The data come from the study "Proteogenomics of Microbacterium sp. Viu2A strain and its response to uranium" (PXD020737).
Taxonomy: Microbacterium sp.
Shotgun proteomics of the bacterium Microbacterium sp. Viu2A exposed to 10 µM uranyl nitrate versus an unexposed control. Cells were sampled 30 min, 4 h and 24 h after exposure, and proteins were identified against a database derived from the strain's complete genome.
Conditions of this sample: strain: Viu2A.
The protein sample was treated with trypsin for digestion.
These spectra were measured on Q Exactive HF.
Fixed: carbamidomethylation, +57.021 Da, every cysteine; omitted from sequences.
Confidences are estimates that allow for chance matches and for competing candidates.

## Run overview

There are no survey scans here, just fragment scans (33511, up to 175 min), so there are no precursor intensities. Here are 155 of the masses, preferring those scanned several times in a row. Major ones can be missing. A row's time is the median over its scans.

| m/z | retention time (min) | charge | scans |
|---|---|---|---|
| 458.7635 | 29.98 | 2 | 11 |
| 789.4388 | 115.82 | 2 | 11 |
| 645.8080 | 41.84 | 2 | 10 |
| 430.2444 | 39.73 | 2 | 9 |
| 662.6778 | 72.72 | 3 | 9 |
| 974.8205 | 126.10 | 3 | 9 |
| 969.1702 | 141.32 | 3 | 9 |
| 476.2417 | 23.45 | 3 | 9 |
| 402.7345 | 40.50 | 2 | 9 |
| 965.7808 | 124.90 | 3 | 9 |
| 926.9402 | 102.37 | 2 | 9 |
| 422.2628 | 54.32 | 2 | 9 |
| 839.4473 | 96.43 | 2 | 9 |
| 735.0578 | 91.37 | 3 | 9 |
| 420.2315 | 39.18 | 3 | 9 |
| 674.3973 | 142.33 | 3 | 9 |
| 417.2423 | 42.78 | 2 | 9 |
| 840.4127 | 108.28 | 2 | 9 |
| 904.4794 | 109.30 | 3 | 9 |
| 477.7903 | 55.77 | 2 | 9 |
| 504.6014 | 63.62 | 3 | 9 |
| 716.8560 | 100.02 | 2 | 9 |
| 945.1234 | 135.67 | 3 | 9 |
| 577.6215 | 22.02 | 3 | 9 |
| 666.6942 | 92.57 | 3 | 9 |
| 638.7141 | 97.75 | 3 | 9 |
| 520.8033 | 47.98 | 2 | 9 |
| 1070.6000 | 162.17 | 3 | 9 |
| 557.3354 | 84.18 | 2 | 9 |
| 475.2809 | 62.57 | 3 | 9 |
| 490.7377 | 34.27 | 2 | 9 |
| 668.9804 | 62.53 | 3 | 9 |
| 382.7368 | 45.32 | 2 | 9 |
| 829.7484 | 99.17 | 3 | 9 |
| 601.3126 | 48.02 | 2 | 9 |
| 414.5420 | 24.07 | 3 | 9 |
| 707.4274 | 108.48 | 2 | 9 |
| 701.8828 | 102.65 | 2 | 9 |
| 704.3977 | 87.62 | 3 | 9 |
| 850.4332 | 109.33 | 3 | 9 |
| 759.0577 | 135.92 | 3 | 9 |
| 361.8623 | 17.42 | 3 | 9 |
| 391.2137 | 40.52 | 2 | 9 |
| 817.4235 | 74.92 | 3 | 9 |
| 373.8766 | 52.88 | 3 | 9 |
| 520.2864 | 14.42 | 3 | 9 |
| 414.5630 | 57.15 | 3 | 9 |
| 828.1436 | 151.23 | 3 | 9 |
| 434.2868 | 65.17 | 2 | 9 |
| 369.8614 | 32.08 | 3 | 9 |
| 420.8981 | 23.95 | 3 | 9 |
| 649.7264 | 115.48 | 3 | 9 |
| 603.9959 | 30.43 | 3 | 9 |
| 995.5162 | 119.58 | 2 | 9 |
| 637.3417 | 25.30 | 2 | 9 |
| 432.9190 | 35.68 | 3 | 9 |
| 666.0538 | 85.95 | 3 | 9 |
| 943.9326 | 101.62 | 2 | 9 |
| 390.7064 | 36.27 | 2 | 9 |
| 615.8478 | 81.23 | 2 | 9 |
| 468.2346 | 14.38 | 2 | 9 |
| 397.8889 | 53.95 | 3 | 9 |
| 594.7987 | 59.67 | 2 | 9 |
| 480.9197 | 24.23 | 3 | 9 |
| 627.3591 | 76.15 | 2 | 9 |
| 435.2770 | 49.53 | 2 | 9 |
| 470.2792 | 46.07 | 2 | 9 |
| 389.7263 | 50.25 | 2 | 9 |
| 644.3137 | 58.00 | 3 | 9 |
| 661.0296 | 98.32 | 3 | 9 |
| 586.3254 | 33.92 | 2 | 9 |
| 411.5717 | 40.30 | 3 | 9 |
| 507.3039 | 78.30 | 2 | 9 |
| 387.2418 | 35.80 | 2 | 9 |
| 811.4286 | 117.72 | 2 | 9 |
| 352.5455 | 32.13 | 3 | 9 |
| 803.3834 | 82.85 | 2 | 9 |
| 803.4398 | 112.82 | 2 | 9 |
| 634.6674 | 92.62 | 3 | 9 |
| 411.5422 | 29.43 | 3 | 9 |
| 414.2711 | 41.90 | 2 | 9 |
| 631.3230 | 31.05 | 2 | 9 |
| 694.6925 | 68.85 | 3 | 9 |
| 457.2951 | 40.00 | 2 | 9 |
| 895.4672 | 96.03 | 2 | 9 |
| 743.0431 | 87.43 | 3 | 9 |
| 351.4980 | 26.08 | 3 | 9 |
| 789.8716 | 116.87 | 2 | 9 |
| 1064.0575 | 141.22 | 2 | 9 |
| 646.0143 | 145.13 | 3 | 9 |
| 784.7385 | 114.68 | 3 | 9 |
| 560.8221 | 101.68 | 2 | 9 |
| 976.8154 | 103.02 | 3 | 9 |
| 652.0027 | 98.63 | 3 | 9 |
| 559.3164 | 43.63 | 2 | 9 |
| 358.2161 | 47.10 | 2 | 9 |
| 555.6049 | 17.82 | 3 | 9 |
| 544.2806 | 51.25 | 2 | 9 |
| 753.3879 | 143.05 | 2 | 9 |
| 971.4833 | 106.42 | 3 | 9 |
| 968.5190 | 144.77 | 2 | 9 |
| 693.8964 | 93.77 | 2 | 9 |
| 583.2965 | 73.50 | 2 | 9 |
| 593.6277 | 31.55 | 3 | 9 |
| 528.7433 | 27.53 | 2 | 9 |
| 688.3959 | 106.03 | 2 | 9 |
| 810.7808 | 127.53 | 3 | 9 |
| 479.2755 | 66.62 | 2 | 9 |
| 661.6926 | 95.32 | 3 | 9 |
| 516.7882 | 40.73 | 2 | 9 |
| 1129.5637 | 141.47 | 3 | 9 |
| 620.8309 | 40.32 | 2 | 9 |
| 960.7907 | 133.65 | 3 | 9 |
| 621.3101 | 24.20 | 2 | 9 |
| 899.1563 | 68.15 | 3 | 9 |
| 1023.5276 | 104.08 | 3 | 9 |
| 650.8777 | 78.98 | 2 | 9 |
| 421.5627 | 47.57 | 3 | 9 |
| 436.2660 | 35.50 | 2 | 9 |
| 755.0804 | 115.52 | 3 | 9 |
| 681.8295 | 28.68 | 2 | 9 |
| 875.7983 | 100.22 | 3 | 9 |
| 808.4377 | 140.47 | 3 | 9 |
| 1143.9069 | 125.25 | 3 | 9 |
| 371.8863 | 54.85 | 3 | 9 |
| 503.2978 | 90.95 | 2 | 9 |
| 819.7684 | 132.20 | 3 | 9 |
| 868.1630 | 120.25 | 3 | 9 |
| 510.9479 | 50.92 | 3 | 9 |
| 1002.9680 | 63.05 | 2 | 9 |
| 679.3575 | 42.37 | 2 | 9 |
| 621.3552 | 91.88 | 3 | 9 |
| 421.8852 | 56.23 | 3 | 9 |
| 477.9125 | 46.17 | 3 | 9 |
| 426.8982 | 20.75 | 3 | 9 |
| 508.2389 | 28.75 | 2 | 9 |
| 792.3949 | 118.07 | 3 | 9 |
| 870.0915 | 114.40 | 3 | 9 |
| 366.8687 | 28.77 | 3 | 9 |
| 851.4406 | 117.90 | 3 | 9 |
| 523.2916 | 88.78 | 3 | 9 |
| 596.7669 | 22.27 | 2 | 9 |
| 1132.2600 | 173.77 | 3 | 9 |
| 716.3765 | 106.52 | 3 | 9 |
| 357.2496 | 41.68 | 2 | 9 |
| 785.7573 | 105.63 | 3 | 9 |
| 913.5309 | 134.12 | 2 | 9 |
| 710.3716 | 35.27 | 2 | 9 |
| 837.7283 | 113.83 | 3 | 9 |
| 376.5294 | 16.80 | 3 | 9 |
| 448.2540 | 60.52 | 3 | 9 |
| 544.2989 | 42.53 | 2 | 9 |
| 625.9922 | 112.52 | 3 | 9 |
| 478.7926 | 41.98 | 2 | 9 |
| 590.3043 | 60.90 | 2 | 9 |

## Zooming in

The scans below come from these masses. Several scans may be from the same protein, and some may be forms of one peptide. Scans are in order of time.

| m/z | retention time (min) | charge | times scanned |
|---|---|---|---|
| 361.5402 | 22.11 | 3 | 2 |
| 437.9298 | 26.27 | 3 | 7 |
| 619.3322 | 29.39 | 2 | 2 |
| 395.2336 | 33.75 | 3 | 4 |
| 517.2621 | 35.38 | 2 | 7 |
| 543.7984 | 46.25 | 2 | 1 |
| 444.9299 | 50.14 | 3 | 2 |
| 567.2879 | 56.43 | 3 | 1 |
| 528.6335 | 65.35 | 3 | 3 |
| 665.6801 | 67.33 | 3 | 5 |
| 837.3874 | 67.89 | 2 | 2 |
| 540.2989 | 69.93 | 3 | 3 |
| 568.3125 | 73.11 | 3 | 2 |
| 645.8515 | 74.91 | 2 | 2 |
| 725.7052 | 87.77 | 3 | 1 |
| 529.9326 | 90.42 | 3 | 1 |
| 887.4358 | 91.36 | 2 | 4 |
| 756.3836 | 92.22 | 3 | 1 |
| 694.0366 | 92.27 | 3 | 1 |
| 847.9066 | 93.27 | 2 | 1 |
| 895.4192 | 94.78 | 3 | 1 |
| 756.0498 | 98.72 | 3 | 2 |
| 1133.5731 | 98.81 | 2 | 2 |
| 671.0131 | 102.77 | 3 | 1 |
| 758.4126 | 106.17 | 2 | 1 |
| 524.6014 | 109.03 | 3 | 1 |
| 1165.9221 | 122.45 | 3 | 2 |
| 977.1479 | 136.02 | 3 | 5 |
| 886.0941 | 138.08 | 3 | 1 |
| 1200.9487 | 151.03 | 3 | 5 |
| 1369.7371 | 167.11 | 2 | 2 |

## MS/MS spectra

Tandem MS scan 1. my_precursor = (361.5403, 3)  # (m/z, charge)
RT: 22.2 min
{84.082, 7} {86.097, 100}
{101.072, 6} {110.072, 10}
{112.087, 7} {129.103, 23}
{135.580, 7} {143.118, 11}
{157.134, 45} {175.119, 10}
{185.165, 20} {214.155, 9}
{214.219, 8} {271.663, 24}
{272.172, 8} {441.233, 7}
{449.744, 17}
Potential peptides:
1. ALQIDNRPR: almost certain, 99%
Source protein: Ribosomal RNA small subunit methyltransferase I (rsmI, A0AAJ5SGU0, Microbacterium maritypicum)
Marked peaks: 175.119: y1, 272.172: y2, 271.663: y4²⁺, 449.744: y7²⁺, 441.233: y7-NH3²⁺, 157.134: a2, 86.097: immonium L/I, 101.072: immonium Q, 112.087: immonium R-NH3

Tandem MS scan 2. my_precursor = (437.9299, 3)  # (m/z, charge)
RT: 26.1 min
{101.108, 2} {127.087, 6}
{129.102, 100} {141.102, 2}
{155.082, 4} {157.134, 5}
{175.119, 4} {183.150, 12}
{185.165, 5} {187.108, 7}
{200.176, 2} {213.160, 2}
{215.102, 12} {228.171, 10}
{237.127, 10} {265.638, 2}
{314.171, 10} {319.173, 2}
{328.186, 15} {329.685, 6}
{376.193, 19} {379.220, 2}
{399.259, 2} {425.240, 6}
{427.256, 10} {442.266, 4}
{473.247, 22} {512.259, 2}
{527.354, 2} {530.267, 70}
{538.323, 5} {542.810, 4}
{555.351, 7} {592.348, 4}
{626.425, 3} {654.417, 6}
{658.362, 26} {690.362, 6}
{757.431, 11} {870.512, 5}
Potential peptides:
1. KVDVLVKGPGSGR: almost certain, 99%
Source protein: 30S ribosomal protein S11 (rpsK, A0ACD4B3U1, Microbacterium maritypicum)
Marked peaks: 175.119: y1, 319.173: y3, 376.193: y4, 473.247: y5, 237.127: y5²⁺, 530.267: y6, 265.638: y6²⁺, 658.362: y7, 329.685: y7²⁺, 757.431: y8, 379.220: y8²⁺, 870.512: y9, 542.810: y11²⁺, 592.348: y12²⁺, 228.171: b2, 442.266: b4, 555.351: b5, 654.417: b6, 512.259: y6-H2O, 425.240: b4-NH3, 538.323: b5-NH3, 101.108: a1, 200.176: a2, 527.354: a5, 626.425: a6, 127.087: GP-CO internal, 155.082: GP internal, 185.165: VL-CO internal, 187.108: VD-CO internal, 213.160: VL internal, 215.102: VD internal, 314.171: VDV internal, 328.186: DVL internal, 427.256: VDVL internal

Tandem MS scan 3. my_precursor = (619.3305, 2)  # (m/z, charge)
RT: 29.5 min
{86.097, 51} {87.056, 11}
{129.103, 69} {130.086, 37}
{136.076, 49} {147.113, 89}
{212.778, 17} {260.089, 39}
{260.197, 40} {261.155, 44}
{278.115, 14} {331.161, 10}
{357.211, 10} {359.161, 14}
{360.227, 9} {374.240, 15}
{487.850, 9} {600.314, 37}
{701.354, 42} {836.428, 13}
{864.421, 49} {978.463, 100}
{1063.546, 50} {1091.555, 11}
Potential peptides:
1. SRDAVATYNLK: almost certain, 99%
Source protein: Peptidase M13 (F6W70_01225, A0AAD3X4Q1, Microbacterium maritypicum)
Marked peaks: 147.113: y1, 260.197: y2, 374.240: y3, 600.314: b6, 701.354: b7, 864.421: b8, 978.463: b9, 1091.555: b10, 129.103: y1-H2O, 130.086: y1-NH3, 357.211: y3-NH3, 836.428: a8, 1063.546: a10, 278.115: YN internal, 86.097: immonium L/I, 87.056: immonium N, 136.076: immonium Y

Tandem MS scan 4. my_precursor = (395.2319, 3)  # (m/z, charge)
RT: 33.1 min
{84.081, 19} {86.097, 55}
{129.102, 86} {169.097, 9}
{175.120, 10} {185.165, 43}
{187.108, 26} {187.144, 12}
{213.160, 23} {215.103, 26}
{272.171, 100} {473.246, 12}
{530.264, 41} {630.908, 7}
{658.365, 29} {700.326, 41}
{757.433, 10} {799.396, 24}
Compared with scan 2, this peptide measures about 128.09 Da lighter. The peaks in common include that scan's y1, y5, y6, y7 and y8.
Potential peptides:
1. VDVLVKGPGSGR: almost certain, 99%
Source protein: 30S ribosomal protein S11 (rpsK, A0ACD4B3U1, Microbacterium maritypicum)
Marked peaks: 175.120: y1, 473.246: y5, 530.264: y6, 658.365: y7, 757.433: y8, 215.103: b2, 187.108: a2, 84.081: immonium K-NH3, 86.097: immonium L/I

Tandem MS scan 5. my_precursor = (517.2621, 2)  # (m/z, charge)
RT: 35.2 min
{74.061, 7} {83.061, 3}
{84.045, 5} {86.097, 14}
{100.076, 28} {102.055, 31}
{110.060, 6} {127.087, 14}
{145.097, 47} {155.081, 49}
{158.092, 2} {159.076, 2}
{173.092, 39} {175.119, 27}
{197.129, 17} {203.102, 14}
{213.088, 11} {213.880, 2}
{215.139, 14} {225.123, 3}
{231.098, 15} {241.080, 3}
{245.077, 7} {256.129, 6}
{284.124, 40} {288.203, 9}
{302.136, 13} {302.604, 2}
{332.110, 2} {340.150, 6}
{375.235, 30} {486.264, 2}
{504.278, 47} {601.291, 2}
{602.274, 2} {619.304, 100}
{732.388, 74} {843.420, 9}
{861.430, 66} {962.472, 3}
Potential peptides:
1. ATEIDESIR: almost certain, 99%
Source protein: 30S ribosomal protein S13 (rpsM, A0ACD4B4K8, Microbacterium maritypicum)
Marked peaks: 175.119: y1, 288.203: y2, 375.235: y3, 504.278: y4, 619.304: y5, 732.388: y6, 861.430: y7, 962.472: y8, 173.092: b2, 302.136: b3, 158.092: y1-NH3, 486.264: y4-H2O, 601.291: y5-H2O, 602.274: y5-NH3, 843.420: y7-H2O, 155.081: b2-H2O, 284.124: b3-H2O, 145.097: a2, 203.102: TE-CO internal, 213.088: TE-H2O internal, 231.098: TE internal, 245.077: DE internal, 332.110: DES internal, 74.061: immonium T, 84.045: immonium E-H2O, 86.097: immonium L/I, 102.055: immonium E

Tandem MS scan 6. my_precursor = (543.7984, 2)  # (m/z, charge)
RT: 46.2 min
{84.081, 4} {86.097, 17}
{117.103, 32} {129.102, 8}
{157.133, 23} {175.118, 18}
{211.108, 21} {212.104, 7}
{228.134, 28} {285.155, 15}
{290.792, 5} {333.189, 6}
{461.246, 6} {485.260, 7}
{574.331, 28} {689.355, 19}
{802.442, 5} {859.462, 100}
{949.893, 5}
Potential peptides:
1. VQGLDLQSAR: almost certain, 99%
Source protein: Tetratricopeptide repeat protein (F6W70_07775, A0AAD4A074, Microbacterium maritypicum)
Marked peaks: 175.118: y1, 333.189: y3, 461.246: y4, 574.331: y5, 689.355: y6, 802.442: y7, 859.462: y8, 228.134: b2, 285.155: b3, 485.260: y9-H2O²⁺, 211.108: b2-NH3, 86.097: immonium L/I

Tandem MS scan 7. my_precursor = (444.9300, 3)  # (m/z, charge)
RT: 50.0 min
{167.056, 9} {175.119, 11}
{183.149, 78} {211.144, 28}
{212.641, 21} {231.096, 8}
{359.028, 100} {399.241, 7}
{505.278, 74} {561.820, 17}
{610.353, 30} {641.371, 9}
Potential peptides:
1. IPLPDRPGQLAR: almost certain, 99%
Source protein: Threonine ammonia-lyase (ilvA, A0ACD4B3C6, Microbacterium maritypicum)
Marked peaks: 175.119: y1, 641.371: y6, 399.241: y7²⁺, 505.278: y9²⁺, 561.820: y10²⁺, 610.353: y11²⁺, 211.144: b2, 183.149: a2

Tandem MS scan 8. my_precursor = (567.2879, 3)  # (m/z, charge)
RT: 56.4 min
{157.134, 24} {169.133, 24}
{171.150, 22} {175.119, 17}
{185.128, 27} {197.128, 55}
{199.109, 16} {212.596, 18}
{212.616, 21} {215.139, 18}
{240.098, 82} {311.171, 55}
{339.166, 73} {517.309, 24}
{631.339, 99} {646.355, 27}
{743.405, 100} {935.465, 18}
Potential peptides:
1. AIIEESQDAPEGTLAR: highly likely, 90%
Source protein: Peptidase M13 (F6W70_01225, A0AAD3X4Q1, Microbacterium maritypicum)
Marked peaks: 175.119: y1, 517.309: y5, 646.355: y6, 743.405: y7, 185.128: b2, 157.134: a2

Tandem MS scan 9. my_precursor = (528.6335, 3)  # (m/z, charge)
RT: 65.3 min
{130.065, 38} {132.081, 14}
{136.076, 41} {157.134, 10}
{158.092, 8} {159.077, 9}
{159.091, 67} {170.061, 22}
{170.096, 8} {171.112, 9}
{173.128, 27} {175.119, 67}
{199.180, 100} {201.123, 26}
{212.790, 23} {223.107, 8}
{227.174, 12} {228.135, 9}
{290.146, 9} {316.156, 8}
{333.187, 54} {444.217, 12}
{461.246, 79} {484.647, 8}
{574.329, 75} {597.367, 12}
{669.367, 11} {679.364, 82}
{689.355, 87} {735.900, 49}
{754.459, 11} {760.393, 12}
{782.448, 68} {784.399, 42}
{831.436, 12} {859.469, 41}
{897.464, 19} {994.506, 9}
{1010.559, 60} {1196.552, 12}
Against scan 6, the neutral mass is about 497.30 Da heavier. Shared peaks include that scan's y1, y3, y4, y5, y6 and y8. Moved by the same mass: that scan's b3 to 782.448 (b7 here).
Potential peptides:
1. LLDRVQGLDLQSAR: almost certain, 99%
Source protein: Tetratricopeptide repeat protein (F6W70_07775, A0AAD4A074, Microbacterium maritypicum)
Marked peaks: 175.119: y1, 333.187: y3, 461.246: y4, 574.329: y5, 689.355: y6, 859.469: y8, 679.364: y12²⁺, 735.900: y13²⁺, 227.174: b2, 597.367: b5, 782.448: b7, 1010.559: b9, 158.092: y1-NH3, 444.217: y4-NH3, 199.180: a2, 754.459: a7, 159.077: SA internal, 171.112: GL internal, 228.135: VQ internal

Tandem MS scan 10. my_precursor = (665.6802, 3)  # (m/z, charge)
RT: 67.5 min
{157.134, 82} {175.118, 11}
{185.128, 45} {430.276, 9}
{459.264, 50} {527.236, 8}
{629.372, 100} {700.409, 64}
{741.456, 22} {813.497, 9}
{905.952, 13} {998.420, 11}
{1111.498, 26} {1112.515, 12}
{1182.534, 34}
Potential peptides:
1. ALAENPRDEDALAGLGQVR: highly likely, 90%
Source protein: Tetratricopeptide repeat protein (F6W70_07775, A0AAD4A074, Microbacterium maritypicum)
Marked peaks: 175.118: y1, 459.264: y4, 629.372: y6, 700.409: y7, 813.497: y8, 905.952: y17²⁺, 185.128: b2, 1111.498: b10, 1182.534: b11, 157.134: a2

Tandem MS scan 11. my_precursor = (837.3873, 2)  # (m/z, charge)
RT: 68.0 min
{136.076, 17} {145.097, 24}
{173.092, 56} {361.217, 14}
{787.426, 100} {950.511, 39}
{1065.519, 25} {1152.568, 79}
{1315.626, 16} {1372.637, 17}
Potential peptides:
1. TAEGYSDYPSLESVR: almost certain, 99%
Source protein: Alkene reductase (F6W70_02250, A0AAD3X2U5, Microbacterium maritypicum)
Marked peaks: 361.217: y3, 787.426: y7, 950.511: y8, 1065.519: y9, 1152.568: y10, 1315.626: y11, 1372.637: y12, 173.092: b2, 145.097: a2, 136.076: immonium Y

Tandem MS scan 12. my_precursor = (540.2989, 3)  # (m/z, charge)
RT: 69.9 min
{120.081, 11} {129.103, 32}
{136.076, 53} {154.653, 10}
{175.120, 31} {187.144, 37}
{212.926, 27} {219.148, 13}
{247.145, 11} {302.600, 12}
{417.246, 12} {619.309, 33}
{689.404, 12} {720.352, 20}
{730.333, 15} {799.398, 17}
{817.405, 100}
Potential peptides:
1. TKVFVNLPTSDLER: highly likely, 90%
Source protein: Glyoxalase (MLI01_22550, A0A4Y4BAB7, Microbacterium maritypicum)
Marked peaks: 175.120: y1, 417.246: y3, 619.309: y5, 720.352: y6, 817.405: y7, 689.404: b6, 799.398: y7-H2O, 219.148: VF-CO internal, 247.145: VF internal, 120.081: immonium F

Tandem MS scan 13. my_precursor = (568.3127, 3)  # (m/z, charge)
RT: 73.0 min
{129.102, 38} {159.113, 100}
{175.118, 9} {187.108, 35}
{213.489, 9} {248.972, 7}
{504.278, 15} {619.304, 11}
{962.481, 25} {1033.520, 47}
Against scan 5, the neutral mass is about 669.41 Da heavier. Shared peaks include scan 5's y1, y4, y5 and y8.
Potential peptides:
1. SVEILKATEIDESIR: highly likely, 90%
Source protein: 30S ribosomal protein S13 (rpsM, A0ACD4B4K8, Microbacterium maritypicum)
Marked peaks: 175.118: y1, 504.278: y4, 619.304: y5, 962.481: y8, 1033.520: y9, 187.108: b2, 159.113: a2

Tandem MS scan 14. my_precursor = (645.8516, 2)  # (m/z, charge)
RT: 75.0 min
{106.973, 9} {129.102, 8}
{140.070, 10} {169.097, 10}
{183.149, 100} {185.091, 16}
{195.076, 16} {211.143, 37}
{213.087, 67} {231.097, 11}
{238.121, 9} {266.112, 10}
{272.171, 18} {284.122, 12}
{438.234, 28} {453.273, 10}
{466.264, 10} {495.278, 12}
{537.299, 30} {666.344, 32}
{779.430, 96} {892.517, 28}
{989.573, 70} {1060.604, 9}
Potential peptides:
1. ETAPILEVYGAK: almost certain, 99%
Source protein: Adenylate kinase (adk, A0A4Y4B4T9, Microbacterium maritypicum)
Marked peaks: 438.234: y4, 537.299: y5, 666.344: y6, 779.430: y7, 892.517: y8, 989.573: y9, 495.278: y9²⁺, 1060.604: y10, 231.097: b2, 129.102: y1-H2O, 213.087: b2-H2O, 284.122: b3-H2O, 169.097: AP internal, 183.149: PI-CO internal, 211.143: PI internal, 453.273: PILE internal

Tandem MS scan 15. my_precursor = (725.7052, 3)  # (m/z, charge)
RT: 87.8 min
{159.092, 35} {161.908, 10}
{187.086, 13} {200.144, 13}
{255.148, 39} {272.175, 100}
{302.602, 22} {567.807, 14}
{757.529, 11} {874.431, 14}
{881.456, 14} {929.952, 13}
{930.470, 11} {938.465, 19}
Potential peptides:
1. WIQGAELNEPRPELFYGR: about even, 60%
Source protein: Alkene reductase (F6W70_02250, A0AAD3X2U5, Microbacterium maritypicum), if the peptide is right
Marked peaks: 881.456: y7, 567.807: y9²⁺, 874.431: y15²⁺, 938.465: y16²⁺, 929.952: y16-NH3²⁺, 272.175: a2, 159.092: immonium W

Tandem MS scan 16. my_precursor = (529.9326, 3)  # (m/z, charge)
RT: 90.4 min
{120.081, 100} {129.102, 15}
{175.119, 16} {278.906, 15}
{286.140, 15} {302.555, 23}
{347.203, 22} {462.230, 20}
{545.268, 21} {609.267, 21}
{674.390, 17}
Potential peptides:
1. KIGDLFASFM[Oxidation]DTAR: highly likely, 90%
Source protein: Peptidase M13 (F6W70_01225, A0AAD3X4Q1, Microbacterium maritypicum)
Marked peaks: 175.119: y1, 347.203: y3, 462.230: y4, 609.267: y5, 674.390: b6, 545.268: y5-CH4SO, 286.140: IGD internal, 120.081: immonium F

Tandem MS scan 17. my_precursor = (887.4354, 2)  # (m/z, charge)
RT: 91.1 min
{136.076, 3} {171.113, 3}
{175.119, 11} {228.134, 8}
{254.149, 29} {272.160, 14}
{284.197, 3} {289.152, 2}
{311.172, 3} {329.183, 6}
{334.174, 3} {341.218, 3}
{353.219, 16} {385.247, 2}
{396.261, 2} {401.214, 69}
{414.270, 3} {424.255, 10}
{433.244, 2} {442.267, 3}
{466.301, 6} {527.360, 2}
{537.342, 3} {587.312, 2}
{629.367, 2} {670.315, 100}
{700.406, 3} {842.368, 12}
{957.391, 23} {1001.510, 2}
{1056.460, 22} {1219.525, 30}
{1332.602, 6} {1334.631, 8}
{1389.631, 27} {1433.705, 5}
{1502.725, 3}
Potential peptides:
1. ASIIGLYVDGDPGDPER: almost certain, 99%
Source protein: Peptidase M13 (F6W70_01225, A0AAD3X4Q1, Microbacterium maritypicum)
Marked peaks: 175.119: y1, 401.214: y3, 670.315: y6, 842.368: y8, 957.391: y9, 1056.460: y10, 1219.525: y11, 1332.602: y12, 1389.631: y13, 1502.725: y14, 272.160: b3, 385.247: b4, 442.267: b5, 254.149: b3-H2O, 424.255: b5-H2O, 537.342: b6-H2O, 700.406: b7-H2O, 414.270: a5, 171.113: IG internal, 284.197: IIG internal, 334.174: GLY internal, 433.244: GLYV internal, 136.076: immonium Y

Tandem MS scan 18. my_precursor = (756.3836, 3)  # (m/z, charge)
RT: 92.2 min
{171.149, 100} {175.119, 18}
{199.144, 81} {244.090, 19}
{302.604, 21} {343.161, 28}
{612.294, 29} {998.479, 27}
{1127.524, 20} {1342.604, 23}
Potential peptides:
1. VVVDQIASLTDQSAIDWHNR: highly likely, 90%
Source protein: Deoxyguanosinetriphosphate triphosphohydrolase (F6W70_09465, A0AAD4A0A5, Microbacterium maritypicum)
Marked peaks: 175.119: y1, 612.294: y4, 998.479: y8, 1342.604: y11, 199.144: b2, 171.149: a2, 244.090: DQ internal, 343.161: VDQ internal

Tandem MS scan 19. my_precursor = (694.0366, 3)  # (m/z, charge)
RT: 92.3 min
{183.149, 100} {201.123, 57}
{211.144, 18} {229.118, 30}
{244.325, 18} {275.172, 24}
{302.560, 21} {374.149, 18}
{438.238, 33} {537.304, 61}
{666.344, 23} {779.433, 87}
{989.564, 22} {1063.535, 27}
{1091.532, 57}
Compared with scan 14, this peptide measures about 789.40 Da heavier. Recurring here: scan 14's y4, y5, y6, y7 and y9.
Potential peptides:
1. LDIYERETAPILEVYGAK: highly likely, 90%
Source protein: Adenylate kinase (adk, A0A4Y4B4T9, Microbacterium maritypicum)
Marked peaks: 275.172: y3, 438.238: y4, 537.304: y5, 666.344: y6, 779.433: y7, 989.564: y9, 229.118: b2, 1091.532: b9, 201.123: a2, 183.149: PI-CO internal, 211.144: PI internal

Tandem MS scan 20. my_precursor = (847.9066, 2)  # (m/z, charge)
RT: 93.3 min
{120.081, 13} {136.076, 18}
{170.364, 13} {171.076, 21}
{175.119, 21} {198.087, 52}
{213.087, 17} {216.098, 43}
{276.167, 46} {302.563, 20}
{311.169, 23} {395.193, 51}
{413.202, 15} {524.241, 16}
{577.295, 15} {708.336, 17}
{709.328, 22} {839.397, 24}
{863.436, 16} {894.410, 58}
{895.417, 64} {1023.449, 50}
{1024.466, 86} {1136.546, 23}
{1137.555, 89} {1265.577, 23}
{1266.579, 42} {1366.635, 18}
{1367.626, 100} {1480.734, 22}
Potential peptides:
1. QSITELEWMTAETR: almost certain, 99%
Source protein: Peptidase M13 (F6W70_01225, A0AAD3X4Q1, Microbacterium maritypicum)
Marked peaks: 175.119: y1, 276.167: y2, 577.295: y5, 708.336: y6, 894.410: y7, 1023.449: y8, 1136.546: y9, 1265.577: y10, 1366.635: y11, 216.098: b2, 198.087: b2-H2O, 311.169: b3-H2O, 413.202: b4-NH3, 839.397: precursor-NH3²⁺, 895.417: y7+i

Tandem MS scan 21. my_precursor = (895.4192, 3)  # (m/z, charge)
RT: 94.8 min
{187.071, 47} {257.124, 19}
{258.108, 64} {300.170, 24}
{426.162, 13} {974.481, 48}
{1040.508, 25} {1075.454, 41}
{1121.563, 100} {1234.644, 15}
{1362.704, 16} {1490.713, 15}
Potential peptides:
1. DAAANYGGIGAVIGHEIGHGFDDQGSR: about even, 60%
Source protein: Peptidase M13 (F6W70_01225, A0AAD3X4Q1, Microbacterium maritypicum), if the peptide is right
Marked peaks: 1075.454: y10, 187.071: b2, 258.108: b3, 974.481: y19-NH3²⁺, 426.162: b5-NH3, 257.124: AAN internal

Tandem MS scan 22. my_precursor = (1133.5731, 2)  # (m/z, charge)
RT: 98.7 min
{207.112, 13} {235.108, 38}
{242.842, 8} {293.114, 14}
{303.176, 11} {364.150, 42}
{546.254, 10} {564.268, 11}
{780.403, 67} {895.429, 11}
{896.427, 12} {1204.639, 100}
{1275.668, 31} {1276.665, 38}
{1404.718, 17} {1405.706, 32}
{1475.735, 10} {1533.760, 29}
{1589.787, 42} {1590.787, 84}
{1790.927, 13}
Potential peptides:
1. AYELSLGGAEAPVIDGYTGVQR: almost certain, 99%
Source protein: Peptidase M13 (F6W70_01225, A0AAD3X4Q1, Microbacterium maritypicum)
Marked peaks: 303.176: y2, 780.403: y7, 895.429: y8, 1204.639: y11, 1275.668: y12, 1404.718: y13, 1475.735: y14, 1589.787: y16, 235.108: b2, 364.150: b3, 564.268: b5, 546.254: b5-H2O, 207.112: a2, 293.114: YE internal, 896.427: y8+i, 1276.665: y12+i

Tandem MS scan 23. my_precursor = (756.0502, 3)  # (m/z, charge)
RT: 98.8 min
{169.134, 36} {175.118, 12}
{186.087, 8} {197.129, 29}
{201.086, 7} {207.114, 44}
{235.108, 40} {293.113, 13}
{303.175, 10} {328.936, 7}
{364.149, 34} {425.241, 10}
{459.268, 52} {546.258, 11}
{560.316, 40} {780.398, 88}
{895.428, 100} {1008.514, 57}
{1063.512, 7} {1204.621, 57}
The same neutral mass as scan 22, in a different charge state and at about the same time. The peaks in common include that scan's b2, b3, y2, y7, y8 and y11.
Potential peptides:
1. AYELSLGGAEAPVIDGYTGVQR: highly likely, 90%
Source protein: Peptidase M13 (F6W70_01225, A0AAD3X4Q1, Microbacterium maritypicum)
Marked peaks: 175.118: y1, 303.175: y2, 459.268: y4, 560.316: y5, 780.398: y7, 895.428: y8, 1008.514: y9, 1204.621: y11, 235.108: b2, 364.149: b3, 546.258: b5-H2O, 207.114: a2, 169.134: PV-CO internal, 186.087: GGA internal, 197.129: PV internal, 201.086: AE internal, 293.113: YE internal, 425.241: PVID internal

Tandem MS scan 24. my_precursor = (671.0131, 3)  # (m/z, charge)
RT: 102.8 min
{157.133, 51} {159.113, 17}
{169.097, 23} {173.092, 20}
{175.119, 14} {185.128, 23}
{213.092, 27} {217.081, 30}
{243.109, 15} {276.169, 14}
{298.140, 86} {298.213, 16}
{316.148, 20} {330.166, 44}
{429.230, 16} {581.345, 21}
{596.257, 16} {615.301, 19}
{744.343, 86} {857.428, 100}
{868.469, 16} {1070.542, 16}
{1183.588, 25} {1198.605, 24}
Potential peptides:
1. VSELIAEAGANVIEAMHTR: almost certain, 99%
Source protein: Threonine ammonia-lyase (ilvA, A0ACD4B3C6, Microbacterium maritypicum)
Marked peaks: 175.119: y1, 276.169: y2, 615.301: y5, 744.343: y6, 857.428: y7, 1070.542: y9, 1198.605: y11, 316.148: b3, 429.230: b4, 169.097: b2-H2O, 298.140: b3-H2O, 159.113: a2, 157.133: IA-CO internal, 185.128: IA internal, 217.081: SE internal, 243.109: GAN internal, 298.213: LIA internal, 330.166: SEL internal

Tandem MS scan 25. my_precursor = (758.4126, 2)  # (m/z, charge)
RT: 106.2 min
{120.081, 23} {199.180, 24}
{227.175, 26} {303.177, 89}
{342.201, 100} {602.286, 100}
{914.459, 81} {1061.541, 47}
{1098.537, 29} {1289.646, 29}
Potential peptides:
1. LLDLFAQLPSDQR: almost certain, 99%
Source protein: Tetratricopeptide repeat protein (F6W70_07775, A0AAD4A074, Microbacterium maritypicum)
Marked peaks: 303.177: y2, 602.286: y5, 914.459: y8, 1061.541: y9, 1289.646: y11, 227.175: b2, 342.201: b3, 199.180: a2, 120.081: immonium F

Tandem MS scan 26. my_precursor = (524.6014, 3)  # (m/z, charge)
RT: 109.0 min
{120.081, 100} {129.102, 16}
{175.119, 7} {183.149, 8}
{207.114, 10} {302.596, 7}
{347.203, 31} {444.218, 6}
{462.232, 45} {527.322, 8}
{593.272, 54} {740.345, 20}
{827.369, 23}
Compared with scan 16, the neutral mass is about 15.99 Da lighter. Shared peaks include scan 16's y1, y3 and y4. Shifted by that mass: scan 16's y5 to 593.272.
Potential peptides:
1. KIGDLFASFMDTAR: almost certain, 99%
Source protein: Peptidase M13 (F6W70_01225, A0AAD3X4Q1, Microbacterium maritypicum)
Marked peaks: 175.119: y1, 347.203: y3, 462.232: y4, 593.272: y5, 740.345: y6, 827.369: y7, 527.322: b5, 444.218: y4-H2O, 120.081: immonium F

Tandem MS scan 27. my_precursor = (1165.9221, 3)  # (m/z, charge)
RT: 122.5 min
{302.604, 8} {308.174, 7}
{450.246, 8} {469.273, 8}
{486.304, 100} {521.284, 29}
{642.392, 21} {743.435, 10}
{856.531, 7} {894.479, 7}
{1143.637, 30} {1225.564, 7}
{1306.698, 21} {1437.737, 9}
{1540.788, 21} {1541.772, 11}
Potential peptides:
1. AVHAAAPYLTDDLVQENFSFYGTELTGVPTIR: highly likely, 90%
Source protein: Peptidase M13 (F6W70_01225, A0AAD3X4Q1, Microbacterium maritypicum)
Marked peaks: 486.304: y4, 642.392: y6, 743.435: y7, 856.531: y8, 1143.637: y11, 1306.698: y12, 1540.788: y14, 308.174: b3, 450.246: b5, 521.284: b6, 894.479: b9, 1437.737: b14, 469.273: y4-NH3

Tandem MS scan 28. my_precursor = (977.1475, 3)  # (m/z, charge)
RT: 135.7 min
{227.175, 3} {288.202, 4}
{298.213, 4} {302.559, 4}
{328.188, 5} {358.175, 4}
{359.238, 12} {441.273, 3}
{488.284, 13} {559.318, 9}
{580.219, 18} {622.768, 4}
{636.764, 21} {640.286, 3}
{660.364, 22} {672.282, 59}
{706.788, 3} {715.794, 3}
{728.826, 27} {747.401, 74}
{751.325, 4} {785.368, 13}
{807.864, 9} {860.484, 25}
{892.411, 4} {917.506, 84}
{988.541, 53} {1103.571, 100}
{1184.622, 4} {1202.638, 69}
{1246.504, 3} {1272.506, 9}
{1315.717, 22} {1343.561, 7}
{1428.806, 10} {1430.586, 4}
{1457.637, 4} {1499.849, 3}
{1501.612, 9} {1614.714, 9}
Potential peptides: no peptide assigned

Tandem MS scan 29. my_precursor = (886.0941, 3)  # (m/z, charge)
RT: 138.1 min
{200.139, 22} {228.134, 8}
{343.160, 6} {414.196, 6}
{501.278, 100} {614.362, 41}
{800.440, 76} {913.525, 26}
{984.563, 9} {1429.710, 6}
Potential peptides:
1. NIDAFYEAFGVSENDALWLPAASR: highly likely, 90%
Source protein: Peptidase M13 (F6W70_01225, A0AAD3X4Q1, Microbacterium maritypicum)
Marked peaks: 501.278: y5, 614.362: y6, 800.440: y7, 913.525: y8, 984.563: y9, 1429.710: y13, 228.134: b2, 343.160: b3, 414.196: b4, 200.139: a2

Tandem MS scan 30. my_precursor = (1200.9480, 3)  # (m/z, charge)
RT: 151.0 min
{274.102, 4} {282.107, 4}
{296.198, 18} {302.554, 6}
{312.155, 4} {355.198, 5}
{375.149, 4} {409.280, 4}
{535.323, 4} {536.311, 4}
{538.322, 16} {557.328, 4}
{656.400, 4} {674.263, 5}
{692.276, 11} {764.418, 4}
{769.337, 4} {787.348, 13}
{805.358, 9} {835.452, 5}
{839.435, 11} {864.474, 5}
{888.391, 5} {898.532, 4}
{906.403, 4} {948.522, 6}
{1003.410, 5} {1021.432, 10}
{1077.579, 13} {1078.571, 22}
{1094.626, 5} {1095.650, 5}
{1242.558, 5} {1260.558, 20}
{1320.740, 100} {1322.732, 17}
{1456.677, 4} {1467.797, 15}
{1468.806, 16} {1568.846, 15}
Potential peptides: not identified

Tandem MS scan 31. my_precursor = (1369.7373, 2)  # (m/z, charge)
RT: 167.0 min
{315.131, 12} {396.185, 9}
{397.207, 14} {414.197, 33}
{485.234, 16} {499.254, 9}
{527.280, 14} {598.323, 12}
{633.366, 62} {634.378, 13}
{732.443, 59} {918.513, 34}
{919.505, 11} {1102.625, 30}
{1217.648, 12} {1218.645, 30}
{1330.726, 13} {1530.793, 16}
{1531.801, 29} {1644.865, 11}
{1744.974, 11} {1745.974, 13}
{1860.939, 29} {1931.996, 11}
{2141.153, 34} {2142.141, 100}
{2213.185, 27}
Potential peptides:
1. IDAAGVAPLADTLAEIDAIADVPTFLR: highly likely, 90%
Source protein: Peptidase M13 (F6W70_01225, A0AAD3X4Q1, Microbacterium maritypicum)
Marked peaks: 633.366: y5, 732.443: y6, 918.513: y8, 1102.625: y10, 1217.648: y11, 1330.726: y12, 1530.793: y14, 1744.974: y16, 2141.153: y20, 527.280: b6, 598.323: b7, 315.131: DAAG internal, 397.207: PLAD internal, 1531.801: y14+i, 1745.974: y16+i

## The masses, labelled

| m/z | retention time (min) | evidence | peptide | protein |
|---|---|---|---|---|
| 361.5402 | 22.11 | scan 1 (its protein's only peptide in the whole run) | ALQIDNRPR | rsmI (rests on one peptide) |
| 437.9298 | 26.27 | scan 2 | KVDVLVKGPGSGR | rpsK |
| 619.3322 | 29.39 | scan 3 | SRDAVATYNLK | Peptidase M13 (A0AAD3X4Q1) |
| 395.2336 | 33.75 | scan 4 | VDVLVKGPGSGR | rpsK |
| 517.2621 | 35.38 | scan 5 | ATEIDESIR | rpsM |
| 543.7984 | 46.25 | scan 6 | VQGLDLQSAR | Tetratricopeptide repeat protein (A0AAD4A074) |
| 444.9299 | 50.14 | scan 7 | IPLPDRPGQLAR | ilvA |
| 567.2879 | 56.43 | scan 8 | AIIEESQDAPEGTLAR | Peptidase M13 (A0AAD3X4Q1) |
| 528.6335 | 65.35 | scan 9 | LLDRVQGLDLQSAR | Tetratricopeptide repeat protein (A0AAD4A074) |
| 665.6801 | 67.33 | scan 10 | ALAENPRDEDALAGLGQVR | Tetratricopeptide repeat protein (A0AAD4A074) |
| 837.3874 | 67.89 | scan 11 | TAEGYSDYPSLESVR | Alkene reductase (A0AAD3X2U5) |
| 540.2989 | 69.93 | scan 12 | TKVFVNLPTSDLER | Glyoxalase (A0A4Y4BAB7) |
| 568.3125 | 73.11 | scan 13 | SVEILKATEIDESIR | rpsM |
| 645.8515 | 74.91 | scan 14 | ETAPILEVYGAK | adk |
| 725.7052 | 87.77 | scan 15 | WIQGAELNEPRPELFYGR (uncertain) | Alkene reductase (A0AAD3X2U5), if the peptide is right |
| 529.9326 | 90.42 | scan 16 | KIGDLFASFM[Oxidation]DTAR | Peptidase M13 (A0AAD3X4Q1) |
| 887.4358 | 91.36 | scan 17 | ASIIGLYVDGDPGDPER | Peptidase M13 (A0AAD3X4Q1) |
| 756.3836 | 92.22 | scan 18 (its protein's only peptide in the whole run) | VVVDQIASLTDQSAIDWHNR | Deoxyguanosinetriphosphate triphosphohydrolase (A0AAD4A0A5) (rests on one peptide) |
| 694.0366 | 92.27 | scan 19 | LDIYERETAPILEVYGAK | adk |
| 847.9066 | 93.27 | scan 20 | QSITELEWMTAETR | Peptidase M13 (A0AAD3X4Q1) |
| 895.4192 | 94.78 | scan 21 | DAAANYGGIGAVIGHEIGHGFDDQGSR (uncertain) | Peptidase M13 (A0AAD3X4Q1), if the peptide is right |
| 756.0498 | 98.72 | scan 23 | AYELSLGGAEAPVIDGYTGVQR | Peptidase M13 (A0AAD3X4Q1) |
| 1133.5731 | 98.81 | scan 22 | AYELSLGGAEAPVIDGYTGVQR | Peptidase M13 (A0AAD3X4Q1) |
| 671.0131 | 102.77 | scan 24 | VSELIAEAGANVIEAMHTR | ilvA |
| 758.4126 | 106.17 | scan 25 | LLDLFAQLPSDQR | Tetratricopeptide repeat protein (A0AAD4A074) |
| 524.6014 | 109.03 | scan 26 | KIGDLFASFMDTAR | Peptidase M13 (A0AAD3X4Q1) |
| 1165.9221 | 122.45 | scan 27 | AVHAAAPYLTDDLVQENFSFYGTELTGVPTIR | Peptidase M13 (A0AAD3X4Q1) |
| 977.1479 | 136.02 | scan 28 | no label | - |
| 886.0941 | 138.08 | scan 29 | NIDAFYEAFGVSENDALWLPAASR | Peptidase M13 (A0AAD3X4Q1) |
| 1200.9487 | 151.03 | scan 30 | no label | - |
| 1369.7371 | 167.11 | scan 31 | IDAAGVAPLADTLAEIDAIADVPTFLR | Peptidase M13 (A0AAD3X4Q1) |

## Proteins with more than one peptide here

- Scans 2 and 4: 2 peptides of 30S ribosomal protein S11 (rpsK, A0ACD4B3U1, Microbacterium maritypicum). These scans cover residues 84-96 of its 132 residues.
- Scans 3, 8, 16, 17, 20, 22, 23, 26, 27, 29 and 31: 9 peptides of Peptidase M13 (F6W70_01225, A0AAD3X4Q1, Microbacterium maritypicum). These scans cover residues 61-117, 128-144, 214-224, 286-317, 365-378, 566-587 and 627-650 of its 654 residues. Scan 21 may belong here too.
- Scans 5 and 13: 2 peptides of 30S ribosomal protein S13 (rpsM, A0ACD4B4K8, Microbacterium maritypicum). These scans cover residues 30-44 of its 124 residues.
- Scans 6, 9, 10 and 25: 4 peptides of Tetratricopeptide repeat protein (F6W70_07775, A0AAD4A074, Microbacterium maritypicum). These scans cover residues 197-229 and 262-274 of its 307 residues.
- Scans 7 and 24: 2 peptides of Threonine ammonia-lyase (ilvA, A0ACD4B3C6, Microbacterium maritypicum). These scans cover residues 336-366 of its 409 residues.
- Scans 14 and 19: 2 peptides of Adenylate kinase (adk, A0A4Y4B4T9, Microbacterium maritypicum). These scans cover residues 149-166 of its 201 residues.